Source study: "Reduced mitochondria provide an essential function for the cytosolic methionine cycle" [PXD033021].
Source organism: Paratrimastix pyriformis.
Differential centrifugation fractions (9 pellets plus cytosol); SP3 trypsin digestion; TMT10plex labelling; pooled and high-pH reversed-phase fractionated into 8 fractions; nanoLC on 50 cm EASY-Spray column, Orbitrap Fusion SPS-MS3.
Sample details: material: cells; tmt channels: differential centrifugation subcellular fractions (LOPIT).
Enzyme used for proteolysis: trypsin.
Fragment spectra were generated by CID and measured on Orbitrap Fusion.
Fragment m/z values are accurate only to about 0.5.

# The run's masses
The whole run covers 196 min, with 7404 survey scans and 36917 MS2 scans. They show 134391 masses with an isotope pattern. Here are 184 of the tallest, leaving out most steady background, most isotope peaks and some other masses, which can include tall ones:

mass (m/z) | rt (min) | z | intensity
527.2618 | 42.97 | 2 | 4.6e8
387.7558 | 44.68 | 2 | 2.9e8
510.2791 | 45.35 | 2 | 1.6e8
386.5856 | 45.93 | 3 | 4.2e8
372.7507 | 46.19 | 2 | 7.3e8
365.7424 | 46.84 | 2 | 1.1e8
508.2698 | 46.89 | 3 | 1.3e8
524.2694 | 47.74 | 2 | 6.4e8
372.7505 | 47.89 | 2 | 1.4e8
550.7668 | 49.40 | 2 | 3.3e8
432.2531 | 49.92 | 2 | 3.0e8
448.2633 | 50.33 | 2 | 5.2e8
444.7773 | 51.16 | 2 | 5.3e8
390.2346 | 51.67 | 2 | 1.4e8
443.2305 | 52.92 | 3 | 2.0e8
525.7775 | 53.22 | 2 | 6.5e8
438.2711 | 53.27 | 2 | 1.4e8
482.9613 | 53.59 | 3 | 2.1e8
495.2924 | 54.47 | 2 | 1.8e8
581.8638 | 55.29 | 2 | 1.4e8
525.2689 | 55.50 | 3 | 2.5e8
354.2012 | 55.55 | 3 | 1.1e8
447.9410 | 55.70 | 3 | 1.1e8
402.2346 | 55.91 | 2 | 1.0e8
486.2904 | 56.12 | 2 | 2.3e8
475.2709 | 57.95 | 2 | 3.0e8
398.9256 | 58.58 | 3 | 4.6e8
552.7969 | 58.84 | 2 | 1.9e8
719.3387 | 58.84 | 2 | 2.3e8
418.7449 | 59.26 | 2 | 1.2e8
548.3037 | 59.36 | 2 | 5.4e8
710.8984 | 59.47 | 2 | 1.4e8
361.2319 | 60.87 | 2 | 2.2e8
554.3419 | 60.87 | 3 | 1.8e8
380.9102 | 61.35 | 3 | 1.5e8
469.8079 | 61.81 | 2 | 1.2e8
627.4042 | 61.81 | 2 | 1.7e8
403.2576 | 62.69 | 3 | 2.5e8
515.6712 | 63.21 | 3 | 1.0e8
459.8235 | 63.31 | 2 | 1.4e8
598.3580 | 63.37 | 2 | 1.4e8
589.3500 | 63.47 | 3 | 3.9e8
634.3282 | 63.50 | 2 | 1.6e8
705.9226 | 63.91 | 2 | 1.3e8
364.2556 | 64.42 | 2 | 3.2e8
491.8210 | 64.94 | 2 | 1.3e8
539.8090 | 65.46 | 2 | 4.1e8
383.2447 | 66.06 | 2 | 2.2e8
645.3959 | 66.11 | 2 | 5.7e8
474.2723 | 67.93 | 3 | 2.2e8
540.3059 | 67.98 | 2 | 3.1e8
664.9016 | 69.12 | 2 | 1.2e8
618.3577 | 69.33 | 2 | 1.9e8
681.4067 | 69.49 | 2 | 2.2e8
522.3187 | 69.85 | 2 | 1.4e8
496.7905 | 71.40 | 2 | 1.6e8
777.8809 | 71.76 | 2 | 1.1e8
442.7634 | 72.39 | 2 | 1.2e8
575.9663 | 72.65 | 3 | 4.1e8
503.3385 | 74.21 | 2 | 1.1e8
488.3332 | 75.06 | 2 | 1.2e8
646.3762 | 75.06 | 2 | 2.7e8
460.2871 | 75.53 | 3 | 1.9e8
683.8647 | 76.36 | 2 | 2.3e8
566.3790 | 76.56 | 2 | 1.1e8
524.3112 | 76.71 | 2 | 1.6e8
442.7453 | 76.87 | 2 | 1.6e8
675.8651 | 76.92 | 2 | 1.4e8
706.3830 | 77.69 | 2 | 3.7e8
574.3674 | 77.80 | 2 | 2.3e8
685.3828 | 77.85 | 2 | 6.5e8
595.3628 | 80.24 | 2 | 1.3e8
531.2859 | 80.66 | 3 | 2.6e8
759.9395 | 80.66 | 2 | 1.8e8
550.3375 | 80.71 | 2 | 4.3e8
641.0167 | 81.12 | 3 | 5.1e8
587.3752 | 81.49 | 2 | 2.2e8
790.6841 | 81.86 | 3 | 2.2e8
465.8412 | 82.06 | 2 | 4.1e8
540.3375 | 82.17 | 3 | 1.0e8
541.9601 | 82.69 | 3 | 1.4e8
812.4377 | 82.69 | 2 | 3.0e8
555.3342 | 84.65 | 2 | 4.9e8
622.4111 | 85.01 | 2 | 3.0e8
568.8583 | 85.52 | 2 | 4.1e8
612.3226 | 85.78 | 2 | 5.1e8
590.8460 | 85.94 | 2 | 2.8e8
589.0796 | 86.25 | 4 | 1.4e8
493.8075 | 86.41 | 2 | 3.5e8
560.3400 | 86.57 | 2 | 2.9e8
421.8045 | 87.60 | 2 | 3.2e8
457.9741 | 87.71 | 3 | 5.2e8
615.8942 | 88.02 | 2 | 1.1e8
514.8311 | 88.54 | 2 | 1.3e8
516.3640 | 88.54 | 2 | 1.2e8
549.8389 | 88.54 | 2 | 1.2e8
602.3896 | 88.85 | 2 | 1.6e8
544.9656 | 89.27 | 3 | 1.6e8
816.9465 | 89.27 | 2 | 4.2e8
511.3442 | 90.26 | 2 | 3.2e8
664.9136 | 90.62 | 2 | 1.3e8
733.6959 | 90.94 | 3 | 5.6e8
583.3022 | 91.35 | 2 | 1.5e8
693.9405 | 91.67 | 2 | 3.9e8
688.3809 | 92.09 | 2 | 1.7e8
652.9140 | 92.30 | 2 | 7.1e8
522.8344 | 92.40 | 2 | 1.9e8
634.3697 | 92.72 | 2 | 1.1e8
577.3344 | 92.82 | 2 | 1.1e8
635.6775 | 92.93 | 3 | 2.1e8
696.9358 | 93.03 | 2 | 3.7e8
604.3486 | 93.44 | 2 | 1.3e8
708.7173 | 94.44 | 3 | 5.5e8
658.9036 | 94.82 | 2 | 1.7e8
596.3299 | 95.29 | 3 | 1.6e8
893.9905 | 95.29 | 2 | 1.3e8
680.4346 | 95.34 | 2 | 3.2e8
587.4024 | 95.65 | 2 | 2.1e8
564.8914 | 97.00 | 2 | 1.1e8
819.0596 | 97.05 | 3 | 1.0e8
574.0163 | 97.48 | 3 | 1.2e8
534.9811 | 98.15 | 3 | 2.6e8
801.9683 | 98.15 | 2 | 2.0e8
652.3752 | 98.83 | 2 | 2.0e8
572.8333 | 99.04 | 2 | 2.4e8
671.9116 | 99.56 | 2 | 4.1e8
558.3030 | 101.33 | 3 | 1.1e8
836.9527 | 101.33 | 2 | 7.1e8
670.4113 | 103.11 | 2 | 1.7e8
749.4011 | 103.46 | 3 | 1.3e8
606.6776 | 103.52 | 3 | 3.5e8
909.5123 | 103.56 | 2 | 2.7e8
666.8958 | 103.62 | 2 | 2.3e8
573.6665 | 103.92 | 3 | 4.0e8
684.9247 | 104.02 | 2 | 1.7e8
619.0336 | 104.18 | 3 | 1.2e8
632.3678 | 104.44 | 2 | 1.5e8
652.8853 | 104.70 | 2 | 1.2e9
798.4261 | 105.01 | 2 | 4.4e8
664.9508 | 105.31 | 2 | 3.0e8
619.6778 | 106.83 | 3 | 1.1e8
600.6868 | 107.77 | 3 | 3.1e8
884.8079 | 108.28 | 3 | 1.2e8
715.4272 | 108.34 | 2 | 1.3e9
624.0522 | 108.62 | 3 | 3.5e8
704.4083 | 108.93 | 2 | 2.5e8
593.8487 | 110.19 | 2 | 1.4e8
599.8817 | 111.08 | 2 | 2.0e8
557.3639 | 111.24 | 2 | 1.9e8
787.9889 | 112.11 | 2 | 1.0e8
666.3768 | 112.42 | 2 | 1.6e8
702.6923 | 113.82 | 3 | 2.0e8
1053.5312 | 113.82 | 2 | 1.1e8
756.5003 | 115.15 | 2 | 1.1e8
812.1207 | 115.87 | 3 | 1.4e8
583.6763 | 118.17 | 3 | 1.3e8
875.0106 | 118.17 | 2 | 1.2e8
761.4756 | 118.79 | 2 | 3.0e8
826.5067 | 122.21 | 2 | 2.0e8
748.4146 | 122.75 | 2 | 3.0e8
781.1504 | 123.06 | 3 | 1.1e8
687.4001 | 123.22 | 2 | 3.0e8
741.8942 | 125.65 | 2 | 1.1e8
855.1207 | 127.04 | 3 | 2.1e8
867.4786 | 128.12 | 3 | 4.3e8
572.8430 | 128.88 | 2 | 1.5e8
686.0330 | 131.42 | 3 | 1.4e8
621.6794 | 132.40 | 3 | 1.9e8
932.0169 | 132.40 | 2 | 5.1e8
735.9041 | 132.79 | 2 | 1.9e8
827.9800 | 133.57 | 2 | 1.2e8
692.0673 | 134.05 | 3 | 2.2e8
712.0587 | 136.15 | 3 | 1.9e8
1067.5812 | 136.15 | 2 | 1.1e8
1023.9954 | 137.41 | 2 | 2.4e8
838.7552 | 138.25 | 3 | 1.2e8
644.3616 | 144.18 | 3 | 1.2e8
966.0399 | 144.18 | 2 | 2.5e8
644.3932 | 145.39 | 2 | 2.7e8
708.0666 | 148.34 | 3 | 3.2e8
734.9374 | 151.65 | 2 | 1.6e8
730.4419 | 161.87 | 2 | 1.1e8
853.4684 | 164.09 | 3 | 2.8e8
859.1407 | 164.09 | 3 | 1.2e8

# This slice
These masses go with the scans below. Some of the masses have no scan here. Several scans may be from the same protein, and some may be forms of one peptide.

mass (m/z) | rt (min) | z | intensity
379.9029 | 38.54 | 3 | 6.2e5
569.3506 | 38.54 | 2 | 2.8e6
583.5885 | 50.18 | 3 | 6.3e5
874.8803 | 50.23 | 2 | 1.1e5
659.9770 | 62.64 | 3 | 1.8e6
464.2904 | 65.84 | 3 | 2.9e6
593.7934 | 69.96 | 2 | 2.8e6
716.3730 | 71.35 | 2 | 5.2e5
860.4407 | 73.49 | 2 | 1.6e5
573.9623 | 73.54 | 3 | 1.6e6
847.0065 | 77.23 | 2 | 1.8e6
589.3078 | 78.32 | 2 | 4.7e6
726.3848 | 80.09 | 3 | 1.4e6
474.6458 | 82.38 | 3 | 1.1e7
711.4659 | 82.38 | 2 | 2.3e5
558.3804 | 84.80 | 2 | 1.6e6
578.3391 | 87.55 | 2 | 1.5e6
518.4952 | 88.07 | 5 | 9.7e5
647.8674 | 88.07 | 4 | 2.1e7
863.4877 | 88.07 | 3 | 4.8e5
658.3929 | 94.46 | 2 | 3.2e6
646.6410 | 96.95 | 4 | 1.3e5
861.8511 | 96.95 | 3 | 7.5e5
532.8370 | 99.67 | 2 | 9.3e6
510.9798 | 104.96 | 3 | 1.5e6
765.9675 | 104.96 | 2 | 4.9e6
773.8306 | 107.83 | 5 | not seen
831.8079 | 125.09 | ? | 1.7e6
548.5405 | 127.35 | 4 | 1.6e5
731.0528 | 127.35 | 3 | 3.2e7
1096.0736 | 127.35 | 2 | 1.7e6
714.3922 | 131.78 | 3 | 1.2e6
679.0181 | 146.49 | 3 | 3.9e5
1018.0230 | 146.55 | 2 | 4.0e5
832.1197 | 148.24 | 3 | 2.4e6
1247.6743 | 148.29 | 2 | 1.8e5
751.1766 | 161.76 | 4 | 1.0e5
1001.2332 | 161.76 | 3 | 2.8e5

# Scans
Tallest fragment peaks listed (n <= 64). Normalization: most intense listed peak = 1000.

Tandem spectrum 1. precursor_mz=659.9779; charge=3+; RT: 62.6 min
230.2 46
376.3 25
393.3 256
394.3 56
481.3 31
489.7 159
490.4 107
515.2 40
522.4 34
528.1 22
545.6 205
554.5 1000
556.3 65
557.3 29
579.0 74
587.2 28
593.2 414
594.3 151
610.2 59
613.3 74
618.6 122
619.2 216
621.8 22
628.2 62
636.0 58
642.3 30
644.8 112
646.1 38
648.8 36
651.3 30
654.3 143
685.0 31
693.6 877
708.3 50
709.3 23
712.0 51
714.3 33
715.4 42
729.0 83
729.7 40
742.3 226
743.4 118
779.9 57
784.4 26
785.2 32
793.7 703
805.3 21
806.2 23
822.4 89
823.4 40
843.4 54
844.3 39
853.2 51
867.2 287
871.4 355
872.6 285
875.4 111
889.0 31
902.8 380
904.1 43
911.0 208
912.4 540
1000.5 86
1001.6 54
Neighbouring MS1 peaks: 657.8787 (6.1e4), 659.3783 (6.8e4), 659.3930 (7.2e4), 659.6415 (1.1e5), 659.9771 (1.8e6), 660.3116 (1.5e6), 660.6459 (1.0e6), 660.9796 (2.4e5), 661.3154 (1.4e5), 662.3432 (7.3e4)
Fragment assignments: 522.4 = y4, 593.2 = y5 +A, 708.3 = y6 +D, 822.4 = y7 +N, 489.7 = y8 2+ +R, 554.5 = y9 2+ +E, 619.2 = y10 2+ +E, 712.0 = y12 2+ +GE, 556.3 = b2 +[TMT6plex]-YY, 613.3 = b3 +G, 742.3 = b4 +E, 871.4 = b5 +E, 1000.5 = b6 +E, 636.0 = b8 2+ +RN, 693.6 = b9 2+ +D, 729.0 = b10 2+ +A, 867.2 = b12 2+ +EF, 902.8 = b13 2+ +A, 843.4 = a5, 393.3 = y3 or b1, 793.7 = y13 2+ or b11 2+, 654.3 = p-H2O 3+, 557.3 = b2 M+1, 594.3 = y5 M+1, 709.3 = y6 M+1, 743.4 = b4 M+1, 823.4 = y7 M+1, 1001.6 = b6 M+1
Suggested sequence: [TMT6plex]-YYGEEERNDAEFAR (confidence 99%)

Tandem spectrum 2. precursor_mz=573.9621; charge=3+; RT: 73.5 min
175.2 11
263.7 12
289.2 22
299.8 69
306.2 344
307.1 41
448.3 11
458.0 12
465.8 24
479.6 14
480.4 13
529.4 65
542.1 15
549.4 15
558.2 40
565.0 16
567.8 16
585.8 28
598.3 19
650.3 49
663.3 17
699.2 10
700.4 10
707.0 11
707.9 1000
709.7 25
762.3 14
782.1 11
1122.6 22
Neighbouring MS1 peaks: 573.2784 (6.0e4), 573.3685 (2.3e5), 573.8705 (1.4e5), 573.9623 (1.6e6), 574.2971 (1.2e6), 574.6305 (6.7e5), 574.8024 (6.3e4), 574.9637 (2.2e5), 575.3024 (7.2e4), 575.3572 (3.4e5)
Fragment assignments: 306.2 = y2 +MR, 663.3 = y5 +IED, 1122.6 = y9, 598.3 = b3 +[TMT6plex]-RPD, 299.8 = b3 2+, 529.4 = b7 2+, 585.8 = b8 2+ +I, 650.3 = b9 2+ +E, 707.9 = b10 2+ +D, 289.2 = y2-NH3
Suggested sequence: [TMT6plex]-RPDC[Carbamidomethyl]TVVIEDMR (confidence 99%)

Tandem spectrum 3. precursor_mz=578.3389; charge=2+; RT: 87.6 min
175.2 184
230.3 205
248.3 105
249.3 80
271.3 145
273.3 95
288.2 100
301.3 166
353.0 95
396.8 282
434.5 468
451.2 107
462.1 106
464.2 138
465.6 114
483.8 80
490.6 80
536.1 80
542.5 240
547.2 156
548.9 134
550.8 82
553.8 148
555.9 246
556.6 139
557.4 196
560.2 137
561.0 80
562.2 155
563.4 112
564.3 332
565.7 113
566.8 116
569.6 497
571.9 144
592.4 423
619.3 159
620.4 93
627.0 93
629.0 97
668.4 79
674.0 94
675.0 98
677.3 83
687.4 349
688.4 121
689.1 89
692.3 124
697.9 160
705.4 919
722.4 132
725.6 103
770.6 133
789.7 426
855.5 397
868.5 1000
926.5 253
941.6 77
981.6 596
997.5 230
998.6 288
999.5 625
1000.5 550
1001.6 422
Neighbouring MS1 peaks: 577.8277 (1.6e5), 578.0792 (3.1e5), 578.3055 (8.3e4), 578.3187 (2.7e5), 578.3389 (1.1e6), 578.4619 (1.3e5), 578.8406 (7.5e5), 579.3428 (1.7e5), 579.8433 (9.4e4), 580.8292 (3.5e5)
Fragment assignments: 175.2 = y1 +R, 288.2 = y2 +L, 451.2 = y3 +Y, 564.3 = y4 +L, 692.3 = y5 +Q, 855.5 = y6 +Y, 301.3 = b1 +[TMT6plex]-A, 464.2 = b2 +Y, 592.4 = b3 +Q, 705.4 = b4 +L, 868.5 = b5 +Y, 981.6 = b6 +L, 687.4 = b4-H2O, 273.3 = a1, 569.6 = p-H2O 2+, 688.4 = b4-H2O M+1
Suggested sequence: [TMT6plex]-AYQLYLR (confidence 99%)

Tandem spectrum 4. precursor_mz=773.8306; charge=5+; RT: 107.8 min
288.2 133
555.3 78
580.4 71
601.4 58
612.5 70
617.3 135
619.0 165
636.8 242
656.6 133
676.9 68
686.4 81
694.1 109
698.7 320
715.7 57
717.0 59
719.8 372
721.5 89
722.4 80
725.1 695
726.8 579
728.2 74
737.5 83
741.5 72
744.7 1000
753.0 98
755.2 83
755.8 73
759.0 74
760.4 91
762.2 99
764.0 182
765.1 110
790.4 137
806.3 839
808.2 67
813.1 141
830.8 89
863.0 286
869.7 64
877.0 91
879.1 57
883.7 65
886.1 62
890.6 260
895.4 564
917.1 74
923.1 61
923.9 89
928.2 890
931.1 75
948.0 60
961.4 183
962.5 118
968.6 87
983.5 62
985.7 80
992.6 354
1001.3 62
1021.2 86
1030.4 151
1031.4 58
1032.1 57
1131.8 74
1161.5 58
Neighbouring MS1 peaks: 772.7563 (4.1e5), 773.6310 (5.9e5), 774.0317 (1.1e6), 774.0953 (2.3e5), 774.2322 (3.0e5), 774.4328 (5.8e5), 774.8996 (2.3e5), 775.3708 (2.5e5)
Fragment assignments: 288.2 = y2 +LR, 617.3 = y5 +AEE, 890.6 = y7 +IC[Carbamidomethyl], 961.4 = y8 +A, 1161.5 = y10 +SL, 806.3 = y17 3+, 877.0 = y19 3+ +PD, 948.0 = y21 3+ +GR, 985.7 = y22 3+ +L, 555.3 = b3 +[TMT6plex]-LVL, 686.4 = b4 +M, 619.0 = b9 2+, 725.1 = b11 2+ +PD, 992.6 = b21 3+ or y15-H2O 2+, 962.5 = y8 M+1
Suggested sequence: [TMT6plex]-LVLMSHLGRPDGK[TMT6plex]PK[TMT6plex]PEC[Carbamidomethyl]SLAIC[Carbamidomethyl]AEELR isolated at M+1 (confidence 99%)

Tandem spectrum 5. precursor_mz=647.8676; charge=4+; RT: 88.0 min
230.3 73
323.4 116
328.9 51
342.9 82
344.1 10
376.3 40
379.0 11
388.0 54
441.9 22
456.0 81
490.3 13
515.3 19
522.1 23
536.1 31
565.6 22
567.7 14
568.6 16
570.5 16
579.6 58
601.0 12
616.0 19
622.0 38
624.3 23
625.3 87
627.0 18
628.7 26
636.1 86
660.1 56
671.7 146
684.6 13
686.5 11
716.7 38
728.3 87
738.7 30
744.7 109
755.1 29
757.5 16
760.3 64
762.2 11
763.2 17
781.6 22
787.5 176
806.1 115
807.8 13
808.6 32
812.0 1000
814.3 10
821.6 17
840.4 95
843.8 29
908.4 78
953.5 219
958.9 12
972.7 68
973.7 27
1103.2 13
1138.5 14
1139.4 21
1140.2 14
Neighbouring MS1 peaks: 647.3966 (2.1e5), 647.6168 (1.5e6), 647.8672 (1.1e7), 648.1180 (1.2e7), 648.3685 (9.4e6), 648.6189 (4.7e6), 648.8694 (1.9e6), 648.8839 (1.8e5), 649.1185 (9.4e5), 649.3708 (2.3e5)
Fragment assignments: 376.3 = y1 +K[TMT6plex], 323.4 = y3 2+ +LR, 388.0 = y4 2+ +E, 624.3 = y8 2+, 660.1 = y9 2+ +A, 716.7 = y10 2+ +L, 760.3 = y11 2+ +S, 840.4 = y12 2+ +C[Carbamidomethyl], 342.9 = b2 2+ +[TMT6plex]-PK[TMT6plex], 781.6 = b3 +P, 456.0 = b4 2+ +E, 536.1 = b5 2+ +C[Carbamidomethyl], 579.6 = b6 2+ +S, 636.1 = b7 2+ +L, 671.7 = b8 2+ +A, 728.3 = b9 2+ +I, 972.7 = b13 2+
Suggested sequence: [TMT6plex]-PK[TMT6plex]PEC[Carbamidomethyl]SLAIC[Carbamidomethyl]AEELRK[TMT6plex] (confidence 99%)

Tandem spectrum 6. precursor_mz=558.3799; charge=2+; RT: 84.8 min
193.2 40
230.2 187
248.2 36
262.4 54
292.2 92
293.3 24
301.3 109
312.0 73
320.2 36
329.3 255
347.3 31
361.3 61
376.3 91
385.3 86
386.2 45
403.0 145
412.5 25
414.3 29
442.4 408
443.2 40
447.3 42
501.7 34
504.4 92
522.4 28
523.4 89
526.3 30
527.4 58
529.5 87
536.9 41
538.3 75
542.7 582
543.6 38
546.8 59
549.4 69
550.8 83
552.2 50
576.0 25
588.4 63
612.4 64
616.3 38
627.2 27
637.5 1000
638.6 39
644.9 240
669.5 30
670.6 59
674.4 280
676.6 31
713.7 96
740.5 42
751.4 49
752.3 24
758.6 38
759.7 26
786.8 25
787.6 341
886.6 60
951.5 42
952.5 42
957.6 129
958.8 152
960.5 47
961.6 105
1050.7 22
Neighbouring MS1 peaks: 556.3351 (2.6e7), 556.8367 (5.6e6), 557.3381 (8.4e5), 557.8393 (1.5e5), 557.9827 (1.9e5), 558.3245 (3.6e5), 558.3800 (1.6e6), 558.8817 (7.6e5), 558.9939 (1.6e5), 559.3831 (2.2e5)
Fragment assignments: 376.3 = y1 +K[TMT6plex], 447.3 = y2 +A, 504.4 = y3 +G, 674.4 = y5 +LG, 787.6 = y6 +L, 329.3 = b1 +[TMT6plex]-V, 442.4 = b2 +L, 612.4 = b4 +LG, 669.5 = b5 +G, 740.5 = b6 +A, 301.3 = a1, 414.3 = a2, 527.4 = a3, 549.4 = p-H2O 2+, 443.2 = b2 M+1
Suggested sequence: [TMT6plex]-VLLGGAK[TMT6plex] (confidence 30%); or [TMT6plex]-VILGGAK[TMT6plex] (confidence 30%)
I/L variants: identical fragment masses.

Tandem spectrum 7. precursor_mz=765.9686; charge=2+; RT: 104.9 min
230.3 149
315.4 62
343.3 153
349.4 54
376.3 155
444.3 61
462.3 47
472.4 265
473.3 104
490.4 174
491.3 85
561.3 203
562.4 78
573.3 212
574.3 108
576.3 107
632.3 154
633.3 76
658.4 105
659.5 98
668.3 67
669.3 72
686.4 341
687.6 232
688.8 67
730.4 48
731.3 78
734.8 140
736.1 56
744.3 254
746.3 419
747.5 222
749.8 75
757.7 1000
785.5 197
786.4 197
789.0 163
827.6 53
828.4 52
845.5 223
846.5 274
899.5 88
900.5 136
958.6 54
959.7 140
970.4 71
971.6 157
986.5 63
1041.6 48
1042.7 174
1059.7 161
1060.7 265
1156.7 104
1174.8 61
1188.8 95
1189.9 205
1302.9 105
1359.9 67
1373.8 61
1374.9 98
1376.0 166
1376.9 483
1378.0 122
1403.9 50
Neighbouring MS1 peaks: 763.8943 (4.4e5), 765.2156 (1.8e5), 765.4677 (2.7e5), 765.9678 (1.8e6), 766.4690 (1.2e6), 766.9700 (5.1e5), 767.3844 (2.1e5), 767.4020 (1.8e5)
Fragment assignments: 376.3 = y1 +K[TMT6plex], 490.4 = y2 +N, 561.3 = y3 +A, 632.3 = y4 +A, 746.3 = y5 +N, 845.5 = y6 +V, 958.6 = y7 +L, 1059.7 = y8 +T, 1188.8 = y9 +E, 343.3 = b1 +[TMT6plex]-L, 573.3 = b3 +ET, 686.4 = b4 +L, 785.5 = b5 +V, 899.5 = b6 +N, 970.4 = b7 +A, 1042.7 = y8-NH3, 668.3 = b4-H2O, 315.4 = a1, 444.3 = a2, 658.4 = a4, 472.4 = b2 or y2-H2O, 562.4 = y3 M+1, 574.3 = b3 M+1, 633.3 = y4 M+1
Suggested sequence: [TMT6plex]-LETLVNAANK[TMT6plex] (confidence 99%)

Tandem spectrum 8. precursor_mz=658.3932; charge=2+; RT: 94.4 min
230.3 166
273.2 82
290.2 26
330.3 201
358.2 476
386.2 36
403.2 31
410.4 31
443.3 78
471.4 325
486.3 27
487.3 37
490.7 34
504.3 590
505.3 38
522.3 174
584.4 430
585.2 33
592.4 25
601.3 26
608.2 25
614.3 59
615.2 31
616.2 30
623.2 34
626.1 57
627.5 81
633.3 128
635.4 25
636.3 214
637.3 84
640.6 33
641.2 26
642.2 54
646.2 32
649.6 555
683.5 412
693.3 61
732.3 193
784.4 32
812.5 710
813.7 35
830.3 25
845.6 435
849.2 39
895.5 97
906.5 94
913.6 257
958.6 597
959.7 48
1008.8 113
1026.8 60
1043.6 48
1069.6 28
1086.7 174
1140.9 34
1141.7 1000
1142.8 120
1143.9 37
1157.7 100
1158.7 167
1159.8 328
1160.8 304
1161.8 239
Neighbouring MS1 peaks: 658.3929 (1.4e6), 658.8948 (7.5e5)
Fragment assignments: 290.2 = y2 +DR, 403.2 = y3 +I, 504.3 = y4 +T, 633.3 = y5 +E, 732.3 = y6 +V, 845.6 = y7 +L, 958.6 = y8 +I, 358.2 = b1 +[TMT6plex]-Q, 471.4 = b2 +I, 584.4 = b3 +L, 683.5 = b4 +V, 812.5 = b5 +E, 913.6 = b6 +T, 1026.8 = b7 +I, 1141.7 = b8 +D, 273.2 = y2-NH3, 386.2 = y3-NH3, 486.3 = y4-H2O, 487.3 = y4-NH3, 895.5 = b6-H2O, 1008.8 = b7-H2O, 330.3 = a1, 443.3 = a2, 649.6 = p-H2O 2+, 505.3 = y4 M+1, 585.2 = b3 M+1, 959.7 = y8 M+1, 1142.8 = b8 M+1
Suggested sequence: [TMT6plex]-QILVETIDR (confidence 99%)

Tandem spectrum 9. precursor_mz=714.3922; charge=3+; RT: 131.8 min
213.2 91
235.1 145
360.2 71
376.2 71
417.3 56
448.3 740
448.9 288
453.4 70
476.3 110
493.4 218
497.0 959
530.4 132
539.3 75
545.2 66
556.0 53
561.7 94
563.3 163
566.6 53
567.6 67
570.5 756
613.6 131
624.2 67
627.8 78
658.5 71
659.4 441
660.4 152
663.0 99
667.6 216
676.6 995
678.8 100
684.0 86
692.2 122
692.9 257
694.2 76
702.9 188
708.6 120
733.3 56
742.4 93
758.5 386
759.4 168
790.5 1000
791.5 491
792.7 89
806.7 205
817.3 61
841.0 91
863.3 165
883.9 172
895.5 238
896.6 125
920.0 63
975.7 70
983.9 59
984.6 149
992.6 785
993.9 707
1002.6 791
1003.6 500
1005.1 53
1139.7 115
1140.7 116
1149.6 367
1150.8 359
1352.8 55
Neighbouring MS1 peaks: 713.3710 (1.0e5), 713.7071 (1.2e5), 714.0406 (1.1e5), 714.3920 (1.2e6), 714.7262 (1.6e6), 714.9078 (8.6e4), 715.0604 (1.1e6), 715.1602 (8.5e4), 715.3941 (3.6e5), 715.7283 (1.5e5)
Fragment assignments: 417.3 = y3 +IER, 530.4 = y4 +L, 659.4 = y5 +E, 758.5 = y6 +V, 895.5 = y7 +H, 992.6 = y8 +P, 497.0 = y8 2+, 1139.7 = y9 +F, 570.5 = y9 2+, 627.8 = y10 2+ +D, 676.6 = y11 2+ +P, 556.0 = y14 3+ +SLN, 476.3 = b2 +[TMT6plex]-FV, 563.3 = b3 +S, 790.5 = b5 +LN, 1002.6 = b7 +PD, 1149.6 = b8 +F, 692.9 = b10 2+ +PH, 742.4 = b11 2+ +V, 806.7 = b12 2+ +E, 863.3 = b13 2+ +L, 920.0 = b14 2+ +I, 983.9 = b15 2+ +E, 667.6 = y11-H2O 2+, 658.5 = b4-H2O, 448.3 = a2, 708.6 = p-H2O 3+, 660.4 = y5 M+1, 759.4 = y6 M+1, 791.5 = b5 M+1, 896.6 = y7 M+1, 1003.6 = b7 M+1
Suggested sequence: [TMT6plex]-FVSLNPDFPHVELIER (confidence 99%)

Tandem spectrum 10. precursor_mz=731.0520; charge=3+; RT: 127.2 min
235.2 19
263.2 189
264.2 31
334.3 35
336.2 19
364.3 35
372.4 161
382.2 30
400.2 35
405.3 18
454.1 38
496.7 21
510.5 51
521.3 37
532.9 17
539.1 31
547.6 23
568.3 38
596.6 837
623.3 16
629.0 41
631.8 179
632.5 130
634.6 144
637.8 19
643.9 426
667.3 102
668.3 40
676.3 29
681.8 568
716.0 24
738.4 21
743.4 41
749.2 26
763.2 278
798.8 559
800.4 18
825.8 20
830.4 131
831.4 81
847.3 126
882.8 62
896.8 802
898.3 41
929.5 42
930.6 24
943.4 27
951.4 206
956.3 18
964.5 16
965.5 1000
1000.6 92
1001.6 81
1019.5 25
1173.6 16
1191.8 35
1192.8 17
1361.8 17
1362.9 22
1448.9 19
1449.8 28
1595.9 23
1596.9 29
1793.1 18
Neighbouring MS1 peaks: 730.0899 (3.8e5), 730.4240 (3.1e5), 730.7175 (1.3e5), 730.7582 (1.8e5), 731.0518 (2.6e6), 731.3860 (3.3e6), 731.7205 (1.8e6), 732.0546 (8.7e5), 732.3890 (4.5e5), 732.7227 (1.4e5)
Fragment assignments: 263.2 = y2 +PF, 400.2 = y3 +H, 667.3 = y6 +APV, 334.3 = y6 2+, 830.4 = y7 +Y, 929.5 = y8 +V, 1000.6 = y9 +A, 743.4 = b4, 372.4 = b4 2+, 1019.5 = b6 +YL, 510.5 = b6 2+, 1191.8 = b8 +GD, 596.6 = b8 2+, 631.8 = b9 2+ +A, 1361.8 = b10 +V, 681.8 = b10 2+, 763.2 = b11 2+ +Y, 1595.9 = b12 +A, 798.8 = b12 2+, 847.3 = b13 2+ +P, 896.8 = b14 2+ +V, 382.2 = y3-H2O, 634.6 = y12-H2O 2+, 716.0 = y13-H2O 2+, 668.3 = y6 M+1, 831.4 = y7 M+1, 930.6 = y8 M+1, 1192.8 = b8 M+1
Suggested sequence: [TMT6plex]-RELDYLGDAVYAPVHPF (confidence 99%)

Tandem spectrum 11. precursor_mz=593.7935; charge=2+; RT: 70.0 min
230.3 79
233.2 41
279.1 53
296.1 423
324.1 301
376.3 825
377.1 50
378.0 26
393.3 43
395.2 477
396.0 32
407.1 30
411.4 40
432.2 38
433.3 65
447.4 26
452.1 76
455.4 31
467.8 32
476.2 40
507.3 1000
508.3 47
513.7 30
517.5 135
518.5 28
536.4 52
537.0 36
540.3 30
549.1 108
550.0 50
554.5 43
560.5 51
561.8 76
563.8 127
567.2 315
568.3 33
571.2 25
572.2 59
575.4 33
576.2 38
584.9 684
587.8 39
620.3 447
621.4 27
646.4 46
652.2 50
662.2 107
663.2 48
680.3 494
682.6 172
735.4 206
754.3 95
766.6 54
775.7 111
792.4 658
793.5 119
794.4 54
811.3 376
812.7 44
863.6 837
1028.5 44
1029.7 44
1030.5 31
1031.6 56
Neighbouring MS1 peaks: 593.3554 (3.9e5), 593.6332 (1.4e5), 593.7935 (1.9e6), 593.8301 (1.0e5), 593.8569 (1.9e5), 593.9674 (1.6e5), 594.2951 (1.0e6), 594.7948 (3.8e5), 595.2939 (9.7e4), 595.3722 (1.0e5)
Fragment assignments: 376.3 = y1 +K[TMT6plex], 507.3 = y2 +M, 620.3 = y3 +L, 735.4 = y4 +D, 792.4 = y5 +G, 863.6 = y6 +A, 432.2 = y6 2+, 324.1 = b2 +C[Carbamidomethyl]Y, 395.2 = b3 +A, 452.1 = b4 +G, 567.2 = b5 +D, 680.3 = b6 +L, 811.3 = b7 +M, 549.1 = b5-H2O, 662.2 = b6-H2O, 296.1 = a2, 584.9 = p-H2O 2+, 396.0 = b3 M+1, 508.3 = y2 M+1, 550.0 = b5-H2O M+1, 568.3 = b5 M+1, 621.4 = y3 M+1, 663.2 = b6-H2O M+1, 793.5 = y5 M+1
Suggested sequence: C[Carbamidomethyl]YAGDLMK[TMT6plex] (confidence 99%)

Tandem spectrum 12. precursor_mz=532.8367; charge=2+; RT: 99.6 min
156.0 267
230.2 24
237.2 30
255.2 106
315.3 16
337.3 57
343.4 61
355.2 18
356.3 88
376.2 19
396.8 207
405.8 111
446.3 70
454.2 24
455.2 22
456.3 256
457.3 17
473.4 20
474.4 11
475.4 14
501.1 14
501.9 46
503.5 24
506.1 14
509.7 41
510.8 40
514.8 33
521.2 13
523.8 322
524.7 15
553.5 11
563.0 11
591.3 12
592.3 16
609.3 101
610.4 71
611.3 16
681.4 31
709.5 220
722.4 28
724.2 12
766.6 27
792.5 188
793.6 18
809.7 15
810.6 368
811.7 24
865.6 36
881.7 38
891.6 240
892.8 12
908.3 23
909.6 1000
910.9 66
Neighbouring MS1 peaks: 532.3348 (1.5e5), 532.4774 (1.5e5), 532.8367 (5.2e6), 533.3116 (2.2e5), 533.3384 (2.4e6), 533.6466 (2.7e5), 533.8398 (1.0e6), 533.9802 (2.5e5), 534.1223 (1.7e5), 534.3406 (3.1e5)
Fragment assignments: 156.0 = y1 +H, 255.2 = y2 +V, 356.3 = y3 +T, 609.3 = y6 +PGV, 722.4 = y7 +L, 343.4 = b1 +[TMT6plex]-L, 456.3 = b2 +L, 709.5 = b5 +PGV, 810.6 = b6 +T, 909.6 = b7 +V, 237.2 = y2-H2O, 792.5 = b6-H2O, 891.6 = b7-H2O, 681.4 = a5, 881.7 = a7, 523.8 = p-H2O 2+, 457.3 = b2 M+1, 793.6 = b6-H2O M+1, 811.7 = b6 M+1, 892.8 = b7-H2O M+1
Suggested sequence: [TMT6plex]-LLPGVTVH (confidence 99%)

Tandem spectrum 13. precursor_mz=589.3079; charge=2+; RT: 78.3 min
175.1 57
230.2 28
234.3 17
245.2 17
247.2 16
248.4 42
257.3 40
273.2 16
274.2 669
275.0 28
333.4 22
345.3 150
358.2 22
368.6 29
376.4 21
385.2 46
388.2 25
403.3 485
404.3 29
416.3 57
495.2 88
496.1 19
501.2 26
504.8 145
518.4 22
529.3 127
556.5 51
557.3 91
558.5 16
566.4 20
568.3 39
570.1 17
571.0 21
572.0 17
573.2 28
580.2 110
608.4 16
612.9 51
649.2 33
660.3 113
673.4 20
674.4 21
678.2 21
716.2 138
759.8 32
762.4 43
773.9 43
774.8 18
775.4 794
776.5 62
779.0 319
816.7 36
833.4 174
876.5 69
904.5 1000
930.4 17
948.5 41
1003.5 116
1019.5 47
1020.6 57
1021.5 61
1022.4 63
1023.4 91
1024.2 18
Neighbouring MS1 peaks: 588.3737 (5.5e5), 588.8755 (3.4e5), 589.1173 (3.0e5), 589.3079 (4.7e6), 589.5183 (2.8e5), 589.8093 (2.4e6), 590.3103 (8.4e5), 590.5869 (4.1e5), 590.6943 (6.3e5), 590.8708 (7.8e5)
Fragment assignments: 175.1 = y1 +R, 274.2 = y2 +V, 403.3 = y3 +E, 518.4 = y4 +D, 649.2 = y5 +M, 762.4 = y6 +L, 833.4 = y7 +A, 345.3 = b1 +[TMT6plex]-D, 416.3 = b2 +A, 529.3 = b3 +L, 660.3 = b4 +M, 775.4 = b5 +D, 904.5 = b6 +E, 1003.5 = b7 +V, 257.3 = y2-NH3, 385.2 = y3-H2O, 388.2 = a2, 876.5 = a6, 580.2 = p-H2O 2+, 404.3 = y3 M+1, 776.5 = b5 M+1
Suggested sequence: [TMT6plex]-DALMDEVR (confidence 99%)

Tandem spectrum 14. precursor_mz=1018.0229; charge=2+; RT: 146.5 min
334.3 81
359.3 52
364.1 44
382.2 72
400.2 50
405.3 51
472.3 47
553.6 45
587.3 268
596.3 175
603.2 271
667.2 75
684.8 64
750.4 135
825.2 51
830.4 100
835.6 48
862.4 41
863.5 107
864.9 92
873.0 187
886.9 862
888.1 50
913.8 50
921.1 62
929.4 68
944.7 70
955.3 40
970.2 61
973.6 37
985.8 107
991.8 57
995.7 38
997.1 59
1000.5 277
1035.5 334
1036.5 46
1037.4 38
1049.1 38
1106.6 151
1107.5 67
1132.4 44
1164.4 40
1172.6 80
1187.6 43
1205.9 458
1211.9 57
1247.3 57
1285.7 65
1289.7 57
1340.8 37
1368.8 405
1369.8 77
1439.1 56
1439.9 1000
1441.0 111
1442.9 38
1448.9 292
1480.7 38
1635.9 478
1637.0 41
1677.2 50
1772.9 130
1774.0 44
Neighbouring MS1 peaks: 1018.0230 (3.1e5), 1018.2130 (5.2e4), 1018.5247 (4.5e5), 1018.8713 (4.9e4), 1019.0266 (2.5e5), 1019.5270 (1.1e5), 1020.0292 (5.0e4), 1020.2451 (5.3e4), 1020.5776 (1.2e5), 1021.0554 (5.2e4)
Against scan 10, this peptide measures about 156.10 Da lighter. The peaks in common include scan 10's y3, y7, y8 and y9. Shifted by that mass: that scan's b4 to 587.3 (b3 here), b6 to 863.5 (b5 here), b8 to 1035.5 (b7 here), b12 to 1439.9 (b11 here).
Fragment assignments: 400.2 = y3 +HPF, 596.3 = y5 +PV, 830.4 = y7 +YA, 929.4 = y8 +V, 1000.5 = y9 +A, 1172.6 = y11 +GD, 1285.7 = y12 +L, 1448.9 = y13 +Y, 359.3 = b1 +[TMT6plex]-E, 472.3 = b2 +L, 587.3 = b3 +D, 750.4 = b4 +Y, 863.5 = b5 +L, 1035.5 = b7 +GD, 1106.6 = b8 +A, 1368.8 = b10 +VY, 1439.9 = b11 +A, 1635.9 = b13 +PV, 1772.9 = b14 +H, 886.9 = b14 2+, 382.2 = y3-H2O, 1187.6 = b9-H2O, 835.6 = a5, 1036.5 = b7 M+1, 1107.5 = b8 M+1, 1369.8 = b10 M+1, 1441.0 = b11 M+1, 1637.0 = b13 M+1, 1774.0 = b14 M+1
Suggested sequence: [TMT6plex]-ELDYLGDAVYAPVHPF (confidence 99%)

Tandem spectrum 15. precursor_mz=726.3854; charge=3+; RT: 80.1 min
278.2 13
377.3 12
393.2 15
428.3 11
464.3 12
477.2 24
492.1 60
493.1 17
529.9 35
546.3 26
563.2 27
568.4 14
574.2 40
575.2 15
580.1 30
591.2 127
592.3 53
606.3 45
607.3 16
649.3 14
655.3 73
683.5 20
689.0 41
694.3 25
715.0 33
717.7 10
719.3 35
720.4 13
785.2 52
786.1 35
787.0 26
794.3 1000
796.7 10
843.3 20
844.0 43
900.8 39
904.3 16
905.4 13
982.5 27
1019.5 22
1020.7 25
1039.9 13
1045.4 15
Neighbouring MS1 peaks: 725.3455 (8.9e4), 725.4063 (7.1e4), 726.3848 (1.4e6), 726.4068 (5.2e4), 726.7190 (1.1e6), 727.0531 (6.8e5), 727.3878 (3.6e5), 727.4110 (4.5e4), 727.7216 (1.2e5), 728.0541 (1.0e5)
Fragment assignments: 477.2 = y4, 606.3 = y5 +E, 719.3 = y6 +I, 1019.5 = y9 +DGQ, 689.0 = y10 2+ +K[TMT6plex], 794.3 = y12 2+ +PL, 844.0 = y13 2+ +V, 900.8 = y14 2+ +N, 492.1 = b4, 591.2 = b5 +V, 580.1 = b8 2+ +PLK[TMT6plex], 574.2 = b5-NH3, 563.2 = a5, 493.1 = b4 M+1, 575.2 = b5-NH3 M+1, 592.3 = b5 M+1, 607.3 = y5 M+1, 720.4 = y6 M+1
Suggested sequence: VDYNVPLK[TMT6plex]DGQIESNTR (confidence 99%)

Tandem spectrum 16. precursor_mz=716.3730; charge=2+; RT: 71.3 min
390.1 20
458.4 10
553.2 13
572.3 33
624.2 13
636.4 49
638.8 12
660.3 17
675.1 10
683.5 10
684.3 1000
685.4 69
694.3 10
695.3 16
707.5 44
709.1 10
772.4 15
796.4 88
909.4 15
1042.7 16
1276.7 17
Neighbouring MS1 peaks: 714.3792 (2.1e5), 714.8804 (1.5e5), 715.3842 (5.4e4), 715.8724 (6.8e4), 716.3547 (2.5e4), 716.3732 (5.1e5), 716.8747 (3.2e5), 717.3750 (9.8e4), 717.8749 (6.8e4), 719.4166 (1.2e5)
Fragment assignments: 636.4 = y3 +LM[Oxidation]K[TMT6plex], 390.1 = b1 +[TMT6plex]-C[Carbamidomethyl], 796.4 = b5, 909.4 = b6 +L, 707.5 = p-H2O 2+
Suggested sequence: [TMT6plex]-C[Carbamidomethyl]YAGDLM[Oxidation]K[TMT6plex] (confidence 90%)

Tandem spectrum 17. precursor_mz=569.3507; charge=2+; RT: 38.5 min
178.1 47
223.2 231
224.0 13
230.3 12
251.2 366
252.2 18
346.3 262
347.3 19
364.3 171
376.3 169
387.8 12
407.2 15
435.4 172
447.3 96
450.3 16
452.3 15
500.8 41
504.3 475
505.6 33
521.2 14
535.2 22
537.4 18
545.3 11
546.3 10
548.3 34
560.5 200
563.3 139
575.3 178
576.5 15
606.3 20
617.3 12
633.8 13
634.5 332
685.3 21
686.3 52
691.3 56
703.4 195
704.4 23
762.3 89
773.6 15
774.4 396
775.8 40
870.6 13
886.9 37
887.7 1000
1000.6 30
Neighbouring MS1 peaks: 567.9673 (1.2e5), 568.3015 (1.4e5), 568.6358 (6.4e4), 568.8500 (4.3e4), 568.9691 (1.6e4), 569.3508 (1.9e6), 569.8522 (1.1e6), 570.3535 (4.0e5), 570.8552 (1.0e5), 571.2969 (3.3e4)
Fragment assignments: 376.3 = y1 +K[TMT6plex], 447.3 = y2 +A, 504.3 = y3 +G, 575.3 = y4 +A, 703.4 = y5 +Q, 774.4 = y6 +A, 887.7 = y7 +I, 1000.6 = y8 +I, 500.8 = y8 2+, 251.2 = b2 +HI, 364.3 = b3 +I, 435.4 = b4 +A, 563.3 = b5 +Q, 634.5 = b6 +A, 691.3 = b7 +G, 762.3 = b8 +A, 685.3 = y5-H2O, 686.3 = y5-NH3, 346.3 = b3-H2O, 545.3 = b5-H2O, 223.2 = a2, 560.5 = p-H2O 2+, 576.5 = y4 M+1, 704.4 = y5 M+1
Suggested sequence: HIIAQAGAK[TMT6plex] (confidence 99%)

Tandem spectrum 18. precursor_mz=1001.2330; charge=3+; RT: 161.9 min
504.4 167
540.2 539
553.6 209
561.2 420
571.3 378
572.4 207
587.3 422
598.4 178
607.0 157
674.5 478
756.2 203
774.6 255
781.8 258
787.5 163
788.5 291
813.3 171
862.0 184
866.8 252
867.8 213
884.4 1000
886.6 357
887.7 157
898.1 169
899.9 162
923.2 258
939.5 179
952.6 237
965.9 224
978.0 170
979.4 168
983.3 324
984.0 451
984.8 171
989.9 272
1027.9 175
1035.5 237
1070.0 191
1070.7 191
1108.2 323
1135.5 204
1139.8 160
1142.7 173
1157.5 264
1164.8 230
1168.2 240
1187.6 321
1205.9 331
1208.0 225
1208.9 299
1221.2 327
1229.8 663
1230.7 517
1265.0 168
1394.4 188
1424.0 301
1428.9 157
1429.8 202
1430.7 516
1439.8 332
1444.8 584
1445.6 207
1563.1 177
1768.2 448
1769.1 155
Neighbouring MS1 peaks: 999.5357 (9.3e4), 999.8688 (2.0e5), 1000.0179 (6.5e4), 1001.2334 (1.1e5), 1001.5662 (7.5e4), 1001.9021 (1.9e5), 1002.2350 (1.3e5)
Relative to scan 14, this peptide measures about 966.65 Da heavier. The peaks in common include that scan's b3, b7 and b11. Shifted by that mass: that scan's y5 to 1563.1 (y13 here).
Fragment assignments: 504.4 = y3 +GAK[TMT6plex], 561.2 = y4 +G, 674.5 = y5 +L, 787.5 = y6 +I, 886.6 = y7 +V, 1229.8 = y10 +PFV, 1563.1 = y13 +PVH, 781.8 = y13 2+, 984.0 = y17 2+, 1070.0 = y19 2+ +GD, 587.3 = b3 +[TMT6plex]-ELD, 1035.5 = b7, 1439.8 = b11, 1108.2 = b18 2+, 1164.8 = b19 2+ +I, 1221.2 = b20 2+ +L, 887.7 = y7 M+1, 1230.7 = y10 M+1
Suggested sequence: [TMT6plex]-ELDYLGDAVYAPVHPFVVILGGAK[TMT6plex] (confidence 90%)

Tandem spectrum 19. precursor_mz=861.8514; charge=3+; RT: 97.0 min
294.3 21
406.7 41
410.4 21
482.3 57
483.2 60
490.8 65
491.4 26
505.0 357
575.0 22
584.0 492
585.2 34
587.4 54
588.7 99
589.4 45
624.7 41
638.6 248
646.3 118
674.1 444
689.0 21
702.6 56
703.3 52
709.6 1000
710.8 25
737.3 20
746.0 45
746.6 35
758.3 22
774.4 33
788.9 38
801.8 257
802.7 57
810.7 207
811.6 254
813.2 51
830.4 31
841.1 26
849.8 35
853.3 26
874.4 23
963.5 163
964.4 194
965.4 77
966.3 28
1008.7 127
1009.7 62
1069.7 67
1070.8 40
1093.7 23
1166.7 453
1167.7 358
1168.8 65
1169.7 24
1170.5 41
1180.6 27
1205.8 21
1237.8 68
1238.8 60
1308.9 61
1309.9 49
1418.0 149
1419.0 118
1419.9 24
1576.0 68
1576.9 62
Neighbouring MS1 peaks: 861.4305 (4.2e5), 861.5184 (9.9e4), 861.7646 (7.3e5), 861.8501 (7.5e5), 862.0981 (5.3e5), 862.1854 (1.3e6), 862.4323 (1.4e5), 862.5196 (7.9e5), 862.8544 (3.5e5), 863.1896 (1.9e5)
Fragment assignments: 774.4 = y7, 1069.7 = y10 +PVV, 1166.7 = y11 +P, 584.0 = y11 2+, 1237.8 = y12 +A, 1308.9 = y13 +A, 1576.0 = y16 +PAV, 587.4 = b1 +[TMT6plex]-K[TMT6plex], 294.3 = b1 2+, 1008.7 = b5, 505.0 = b5 2+, 588.7 = b7 2+ +PA, 638.6 = b8 2+ +V, 674.1 = b9 2+ +A, 1418.0 = b10 +A, 709.6 = b10 2+, 758.3 = b11 2+ +P, 575.0 = y11-H2O 2+, 646.3 = y13-H2O 2+ or y13-NH3 2+, 1009.7 = b5 M+1, 1070.8 = y10 M+1, 1167.7 = y11 M+1, 1238.8 = y12 M+1, 1309.9 = y13 M+1, 1419.0 = b10 M+1, 1576.9 = y16 M+1
Suggested sequence: [TMT6plex]-K[TMT6plex]PQPVPAVAAPPVVAQTAEVR (confidence 99%)

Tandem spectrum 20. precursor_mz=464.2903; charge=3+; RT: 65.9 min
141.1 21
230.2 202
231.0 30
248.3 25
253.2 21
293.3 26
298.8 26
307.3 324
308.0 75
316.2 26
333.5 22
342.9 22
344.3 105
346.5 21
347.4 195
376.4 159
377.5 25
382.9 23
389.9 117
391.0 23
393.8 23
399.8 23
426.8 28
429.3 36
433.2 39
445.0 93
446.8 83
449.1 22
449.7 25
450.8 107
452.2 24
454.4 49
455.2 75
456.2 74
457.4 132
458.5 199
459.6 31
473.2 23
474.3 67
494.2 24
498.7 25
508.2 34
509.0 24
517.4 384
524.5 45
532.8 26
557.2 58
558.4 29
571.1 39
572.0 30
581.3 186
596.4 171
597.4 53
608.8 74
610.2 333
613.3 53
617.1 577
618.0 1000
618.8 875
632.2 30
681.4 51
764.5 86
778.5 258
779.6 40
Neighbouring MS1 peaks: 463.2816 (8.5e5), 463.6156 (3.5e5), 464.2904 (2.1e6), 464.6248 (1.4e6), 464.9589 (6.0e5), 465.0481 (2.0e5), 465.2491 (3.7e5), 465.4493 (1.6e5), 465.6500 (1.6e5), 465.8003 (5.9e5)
Fragment assignments: 376.4 = y1 +K[TMT6plex], 610.2 = y3 +FS, 681.4 = y4 +A, 778.5 = y5 +P, 389.9 = y5 2+, 524.5 = y7 2+ +LR, 344.3 = b1 +[TMT6plex]-N, 457.4 = b2 +L, 613.3 = b3 +R, 307.3 = b3 2+, 596.4 = b3-NH3, 764.5 = b5-NH3, 458.5 = p-H2O 3+, 377.5 = y1 M+1, 597.4 = b3-NH3 M+1, 779.6 = y5 M+1
Suggested sequence: [TMT6plex]-NLRPAFSK[TMT6plex] (confidence 98%)

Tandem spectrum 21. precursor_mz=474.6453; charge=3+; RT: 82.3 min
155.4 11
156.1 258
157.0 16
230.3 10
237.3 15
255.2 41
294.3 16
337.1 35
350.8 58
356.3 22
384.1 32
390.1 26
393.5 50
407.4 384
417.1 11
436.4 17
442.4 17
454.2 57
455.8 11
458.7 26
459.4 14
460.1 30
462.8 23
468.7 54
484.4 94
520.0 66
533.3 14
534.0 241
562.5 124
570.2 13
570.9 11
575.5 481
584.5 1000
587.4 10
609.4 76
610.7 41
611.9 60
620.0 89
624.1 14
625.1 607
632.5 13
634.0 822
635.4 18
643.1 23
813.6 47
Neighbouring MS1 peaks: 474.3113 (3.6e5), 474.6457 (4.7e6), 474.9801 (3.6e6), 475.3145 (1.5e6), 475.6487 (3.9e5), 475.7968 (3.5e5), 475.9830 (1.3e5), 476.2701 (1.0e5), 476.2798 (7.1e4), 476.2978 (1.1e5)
Compared with scan 12, this peptide measures about 357.26 Da heavier. The peaks in common include that scan's y1, y2, y3 and y6. Moved by the same mass: scan 12's b2 to 813.6 (b3 here).
Fragment assignments: 156.1 = y1 +H, 255.2 = y2 +V, 356.3 = y3 +T, 609.4 = y6 +PGV, 350.8 = b2 2+ +[TMT6plex]-K[TMT6plex]L, 813.6 = b3 +L, 407.4 = b3 2+, 484.4 = b5 2+ +PG, 534.0 = b6 2+ +V, 584.5 = b7 2+ +T, 634.0 = b8 2+ +V, 575.5 = b7-H2O 2+, 625.1 = b8-H2O 2+
Suggested sequence: [TMT6plex]-K[TMT6plex]LLPGVTVH (confidence 99%)

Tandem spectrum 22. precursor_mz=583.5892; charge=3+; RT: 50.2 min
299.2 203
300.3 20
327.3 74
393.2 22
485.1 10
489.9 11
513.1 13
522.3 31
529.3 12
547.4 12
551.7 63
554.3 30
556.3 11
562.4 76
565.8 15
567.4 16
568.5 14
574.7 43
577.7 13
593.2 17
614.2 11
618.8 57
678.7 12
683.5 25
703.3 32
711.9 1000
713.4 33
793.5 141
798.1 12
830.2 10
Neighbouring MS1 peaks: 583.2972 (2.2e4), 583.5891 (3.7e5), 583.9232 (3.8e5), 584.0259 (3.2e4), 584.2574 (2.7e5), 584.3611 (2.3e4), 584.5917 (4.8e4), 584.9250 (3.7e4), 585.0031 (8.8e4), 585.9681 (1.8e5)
Compared with scan 1, the neutral mass is about 229.17 Da lighter. The peaks in common include scan 1's y4, y9 2+, y10 2+ and y12 2+. Moved by the same mass: scan 1's b2 to 327.3.
Fragment assignments: 393.2 = y3 +FAR, 522.3 = y4 +E, 554.3 = y9 2+, 618.8 = y10 2+ +E, 683.5 = y11 2+ +E, 711.9 = y12 2+ +G, 793.5 = y13 2+ +Y, 327.3 = b2 +YY, 299.2 = a2
Suggested sequence: YYGEEERNDAEFAR (confidence 99%)

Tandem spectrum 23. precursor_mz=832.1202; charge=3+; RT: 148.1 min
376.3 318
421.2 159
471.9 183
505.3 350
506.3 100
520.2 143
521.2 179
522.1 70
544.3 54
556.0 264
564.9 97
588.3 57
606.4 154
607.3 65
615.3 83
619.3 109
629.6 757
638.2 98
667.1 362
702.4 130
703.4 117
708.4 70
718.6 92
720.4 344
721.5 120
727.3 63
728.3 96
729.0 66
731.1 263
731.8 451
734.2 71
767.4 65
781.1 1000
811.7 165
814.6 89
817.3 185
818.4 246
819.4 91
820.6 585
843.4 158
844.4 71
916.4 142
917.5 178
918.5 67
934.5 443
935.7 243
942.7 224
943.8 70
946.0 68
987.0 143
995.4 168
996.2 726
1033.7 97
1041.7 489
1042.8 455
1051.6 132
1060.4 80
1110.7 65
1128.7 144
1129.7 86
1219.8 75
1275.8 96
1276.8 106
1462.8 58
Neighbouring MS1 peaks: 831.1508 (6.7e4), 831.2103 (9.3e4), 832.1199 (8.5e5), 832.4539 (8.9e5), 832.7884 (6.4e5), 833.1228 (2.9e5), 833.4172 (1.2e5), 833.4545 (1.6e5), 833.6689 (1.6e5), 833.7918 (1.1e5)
Fragment assignments: 376.3 = y1 +K[TMT6plex], 505.3 = y2 +E, 606.4 = y3 +T, 720.4 = y4 +N, 934.5 = y6 +VD, 1033.7 = y7 +V, 1219.8 = y9 +GE, 727.3 = y11 2+ +SF, 544.3 = b3 +[TMT6plex]-SNI, 615.3 = b4 +A, 843.4 = b6 +LD, 942.7 = b7 +V, 471.9 = b7 2+, 1041.7 = b8 +V, 1128.7 = b9 +S, 564.9 = b9 2+, 1275.8 = b10 +F, 667.1 = b11 2+ +G, 731.8 = b12 2+ +E, 781.1 = b13 2+ +V, 995.4 = b17 2+, 1060.4 = b18 2+ +E, 588.3 = y3-H2O, 702.4 = y4-H2O, 916.4 = y6-H2O, 917.5 = y6-NH3, 1110.7 = b9-H2O, 556.0 = b9-H2O 2+, 629.6 = b10-H2O 2+, 506.3 = y2 M+1, 607.3 = y3 M+1, 721.5 = y4 M+1, 844.4 = b6 M+1, 918.5 = y6-NH3 M+1, 943.8 = b7 M+1, 1129.7 = b9 M+1
Suggested sequence: [TMT6plex]-SNIALDVVSFGEVVDNTEK[TMT6plex] (confidence 99%)

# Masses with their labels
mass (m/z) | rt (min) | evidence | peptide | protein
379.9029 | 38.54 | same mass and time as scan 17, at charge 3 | HIIAQAGAK[TMT6plex] | PGK
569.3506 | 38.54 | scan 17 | HIIAQAGAK[TMT6plex] | PGK
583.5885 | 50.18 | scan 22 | YYGEEERNDAEFAR | PGK
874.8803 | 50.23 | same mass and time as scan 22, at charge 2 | YYGEEERNDAEFAR | PGK
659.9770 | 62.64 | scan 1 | [TMT6plex]-YYGEEERNDAEFAR | PGK
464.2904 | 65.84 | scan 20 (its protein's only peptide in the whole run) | [TMT6plex]-NLRPAFSK[TMT6plex] | acetyl-CoA C-acetyltransferase (A0ABQ8U685) (rests on one peptide)
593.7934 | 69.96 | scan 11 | C[Carbamidomethyl]YAGDLMK[TMT6plex] | PGK
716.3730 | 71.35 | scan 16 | [TMT6plex]-C[Carbamidomethyl]YAGDLM[Oxidation]K[TMT6plex] | PGK
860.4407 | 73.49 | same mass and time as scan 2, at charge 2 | [TMT6plex]-RPDC[Carbamidomethyl]TVVIEDMR | Serine/threonine-protein kinase Chk2 (A0ABQ8UQF8)
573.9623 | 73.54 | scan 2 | [TMT6plex]-RPDC[Carbamidomethyl]TVVIEDMR | Serine/threonine-protein kinase Chk2 (A0ABQ8UQF8)
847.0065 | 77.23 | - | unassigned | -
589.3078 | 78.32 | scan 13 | [TMT6plex]-DALMDEVR | Serine/threonine-protein kinase Chk2 (A0ABQ8UQF8)
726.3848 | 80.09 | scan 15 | VDYNVPLK[TMT6plex]DGQIESNTR | PGK
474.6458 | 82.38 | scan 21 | [TMT6plex]-K[TMT6plex]LLPGVTVH | PGK
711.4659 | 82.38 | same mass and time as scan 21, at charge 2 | [TMT6plex]-K[TMT6plex]LLPGVTVH | PGK
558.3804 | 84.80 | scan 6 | [TMT6plex]-VLLGGAK[TMT6plex] (only a guess) | PGK, if the peptide is right
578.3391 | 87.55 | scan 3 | [TMT6plex]-AYQLYLR | Cobalamin biosynthesis protein CobT (A0ABQ8UVF1)
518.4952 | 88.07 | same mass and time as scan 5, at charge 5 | [TMT6plex]-PK[TMT6plex]PEC[Carbamidomethyl]SLAIC[Carbamidomethyl]AEELRK[TMT6plex] | PGK
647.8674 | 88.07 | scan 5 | [TMT6plex]-PK[TMT6plex]PEC[Carbamidomethyl]SLAIC[Carbamidomethyl]AEELRK[TMT6plex] | PGK
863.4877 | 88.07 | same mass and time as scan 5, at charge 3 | [TMT6plex]-PK[TMT6plex]PEC[Carbamidomethyl]SLAIC[Carbamidomethyl]AEELRK[TMT6plex] | PGK
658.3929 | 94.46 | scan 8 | [TMT6plex]-QILVETIDR | Cobalamin biosynthesis protein CobT (A0ABQ8UVF1)
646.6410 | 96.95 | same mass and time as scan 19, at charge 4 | [TMT6plex]-K[TMT6plex]PQPVPAVAAPPVVAQTAEVR | Cobalamin biosynthesis protein CobT (A0ABQ8UVF1)
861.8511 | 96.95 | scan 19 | [TMT6plex]-K[TMT6plex]PQPVPAVAAPPVVAQTAEVR | Cobalamin biosynthesis protein CobT (A0ABQ8UVF1)
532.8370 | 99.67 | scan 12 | [TMT6plex]-LLPGVTVH | PGK
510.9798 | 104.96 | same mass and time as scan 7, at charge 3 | [TMT6plex]-LETLVNAANK[TMT6plex] | 26S proteasome non-ATPase regulatory subunit 4 (A0ABQ8USA9)
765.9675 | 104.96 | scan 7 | [TMT6plex]-LETLVNAANK[TMT6plex] | 26S proteasome non-ATPase regulatory subunit 4 (A0ABQ8USA9)
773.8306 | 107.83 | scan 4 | [TMT6plex]-LVLMSHLGRPDGK[TMT6plex]PK[TMT6plex]PEC[Carbamidomethyl]SLAIC[Carbamidomethyl]AEELR isolated at M+1 | PGK
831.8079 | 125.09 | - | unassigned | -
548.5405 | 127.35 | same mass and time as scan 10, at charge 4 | [TMT6plex]-RELDYLGDAVYAPVHPF | PGK
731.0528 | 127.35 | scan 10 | [TMT6plex]-RELDYLGDAVYAPVHPF | PGK
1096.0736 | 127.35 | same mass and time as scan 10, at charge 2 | [TMT6plex]-RELDYLGDAVYAPVHPF | PGK
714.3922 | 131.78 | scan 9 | [TMT6plex]-FVSLNPDFPHVELIER | Serine/threonine-protein kinase Chk2 (A0ABQ8UQF8)
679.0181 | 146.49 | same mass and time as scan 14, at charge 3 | [TMT6plex]-ELDYLGDAVYAPVHPF | PGK
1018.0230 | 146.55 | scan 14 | [TMT6plex]-ELDYLGDAVYAPVHPF | PGK
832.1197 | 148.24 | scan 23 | [TMT6plex]-SNIALDVVSFGEVVDNTEK[TMT6plex] | 26S proteasome non-ATPase regulatory subunit 4 (A0ABQ8USA9)
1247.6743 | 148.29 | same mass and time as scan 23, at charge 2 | [TMT6plex]-SNIALDVVSFGEVVDNTEK[TMT6plex] | 26S proteasome non-ATPase regulatory subunit 4 (A0ABQ8USA9)
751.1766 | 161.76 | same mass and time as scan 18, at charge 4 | [TMT6plex]-ELDYLGDAVYAPVHPFVVILGGAK[TMT6plex] | PGK
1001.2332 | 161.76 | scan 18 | [TMT6plex]-ELDYLGDAVYAPVHPFVVILGGAK[TMT6plex] | PGK

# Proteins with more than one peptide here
- Scans 1, 4, 5, 10, 11, 12, 14, 15, 16, 17, 18, 21 and 22: 11 peptides of Phosphoglycerate kinase (PGK, A0SNX2). These scans cover residues 20-36, 46-91, 119-132 and 167-199 of its 401 residues. Scan 6 may belong here too.
- Scans 2, 9 and 13: 3 peptides of Serine/threonine-protein kinase Chk2 (PAPYR_4297, A0ABQ8UQF8). These scans cover residues 33-48, 55-66 and 205-212 of its 821 residues.
- Scans 3, 8 and 19: 3 peptides of Cobalamin biosynthesis protein CobT (PAPYR_335, A0ABQ8UVF1). These scans cover residues 958-964, 1336-1344 and 1360-1380 of its 1450 residues.
- Scans 7 and 23: 2 peptides of 26S proteasome non-ATPase regulatory subunit 4 (PAPYR_1174, A0ABQ8USA9). These scans cover residues 307-335 of its 553 residues.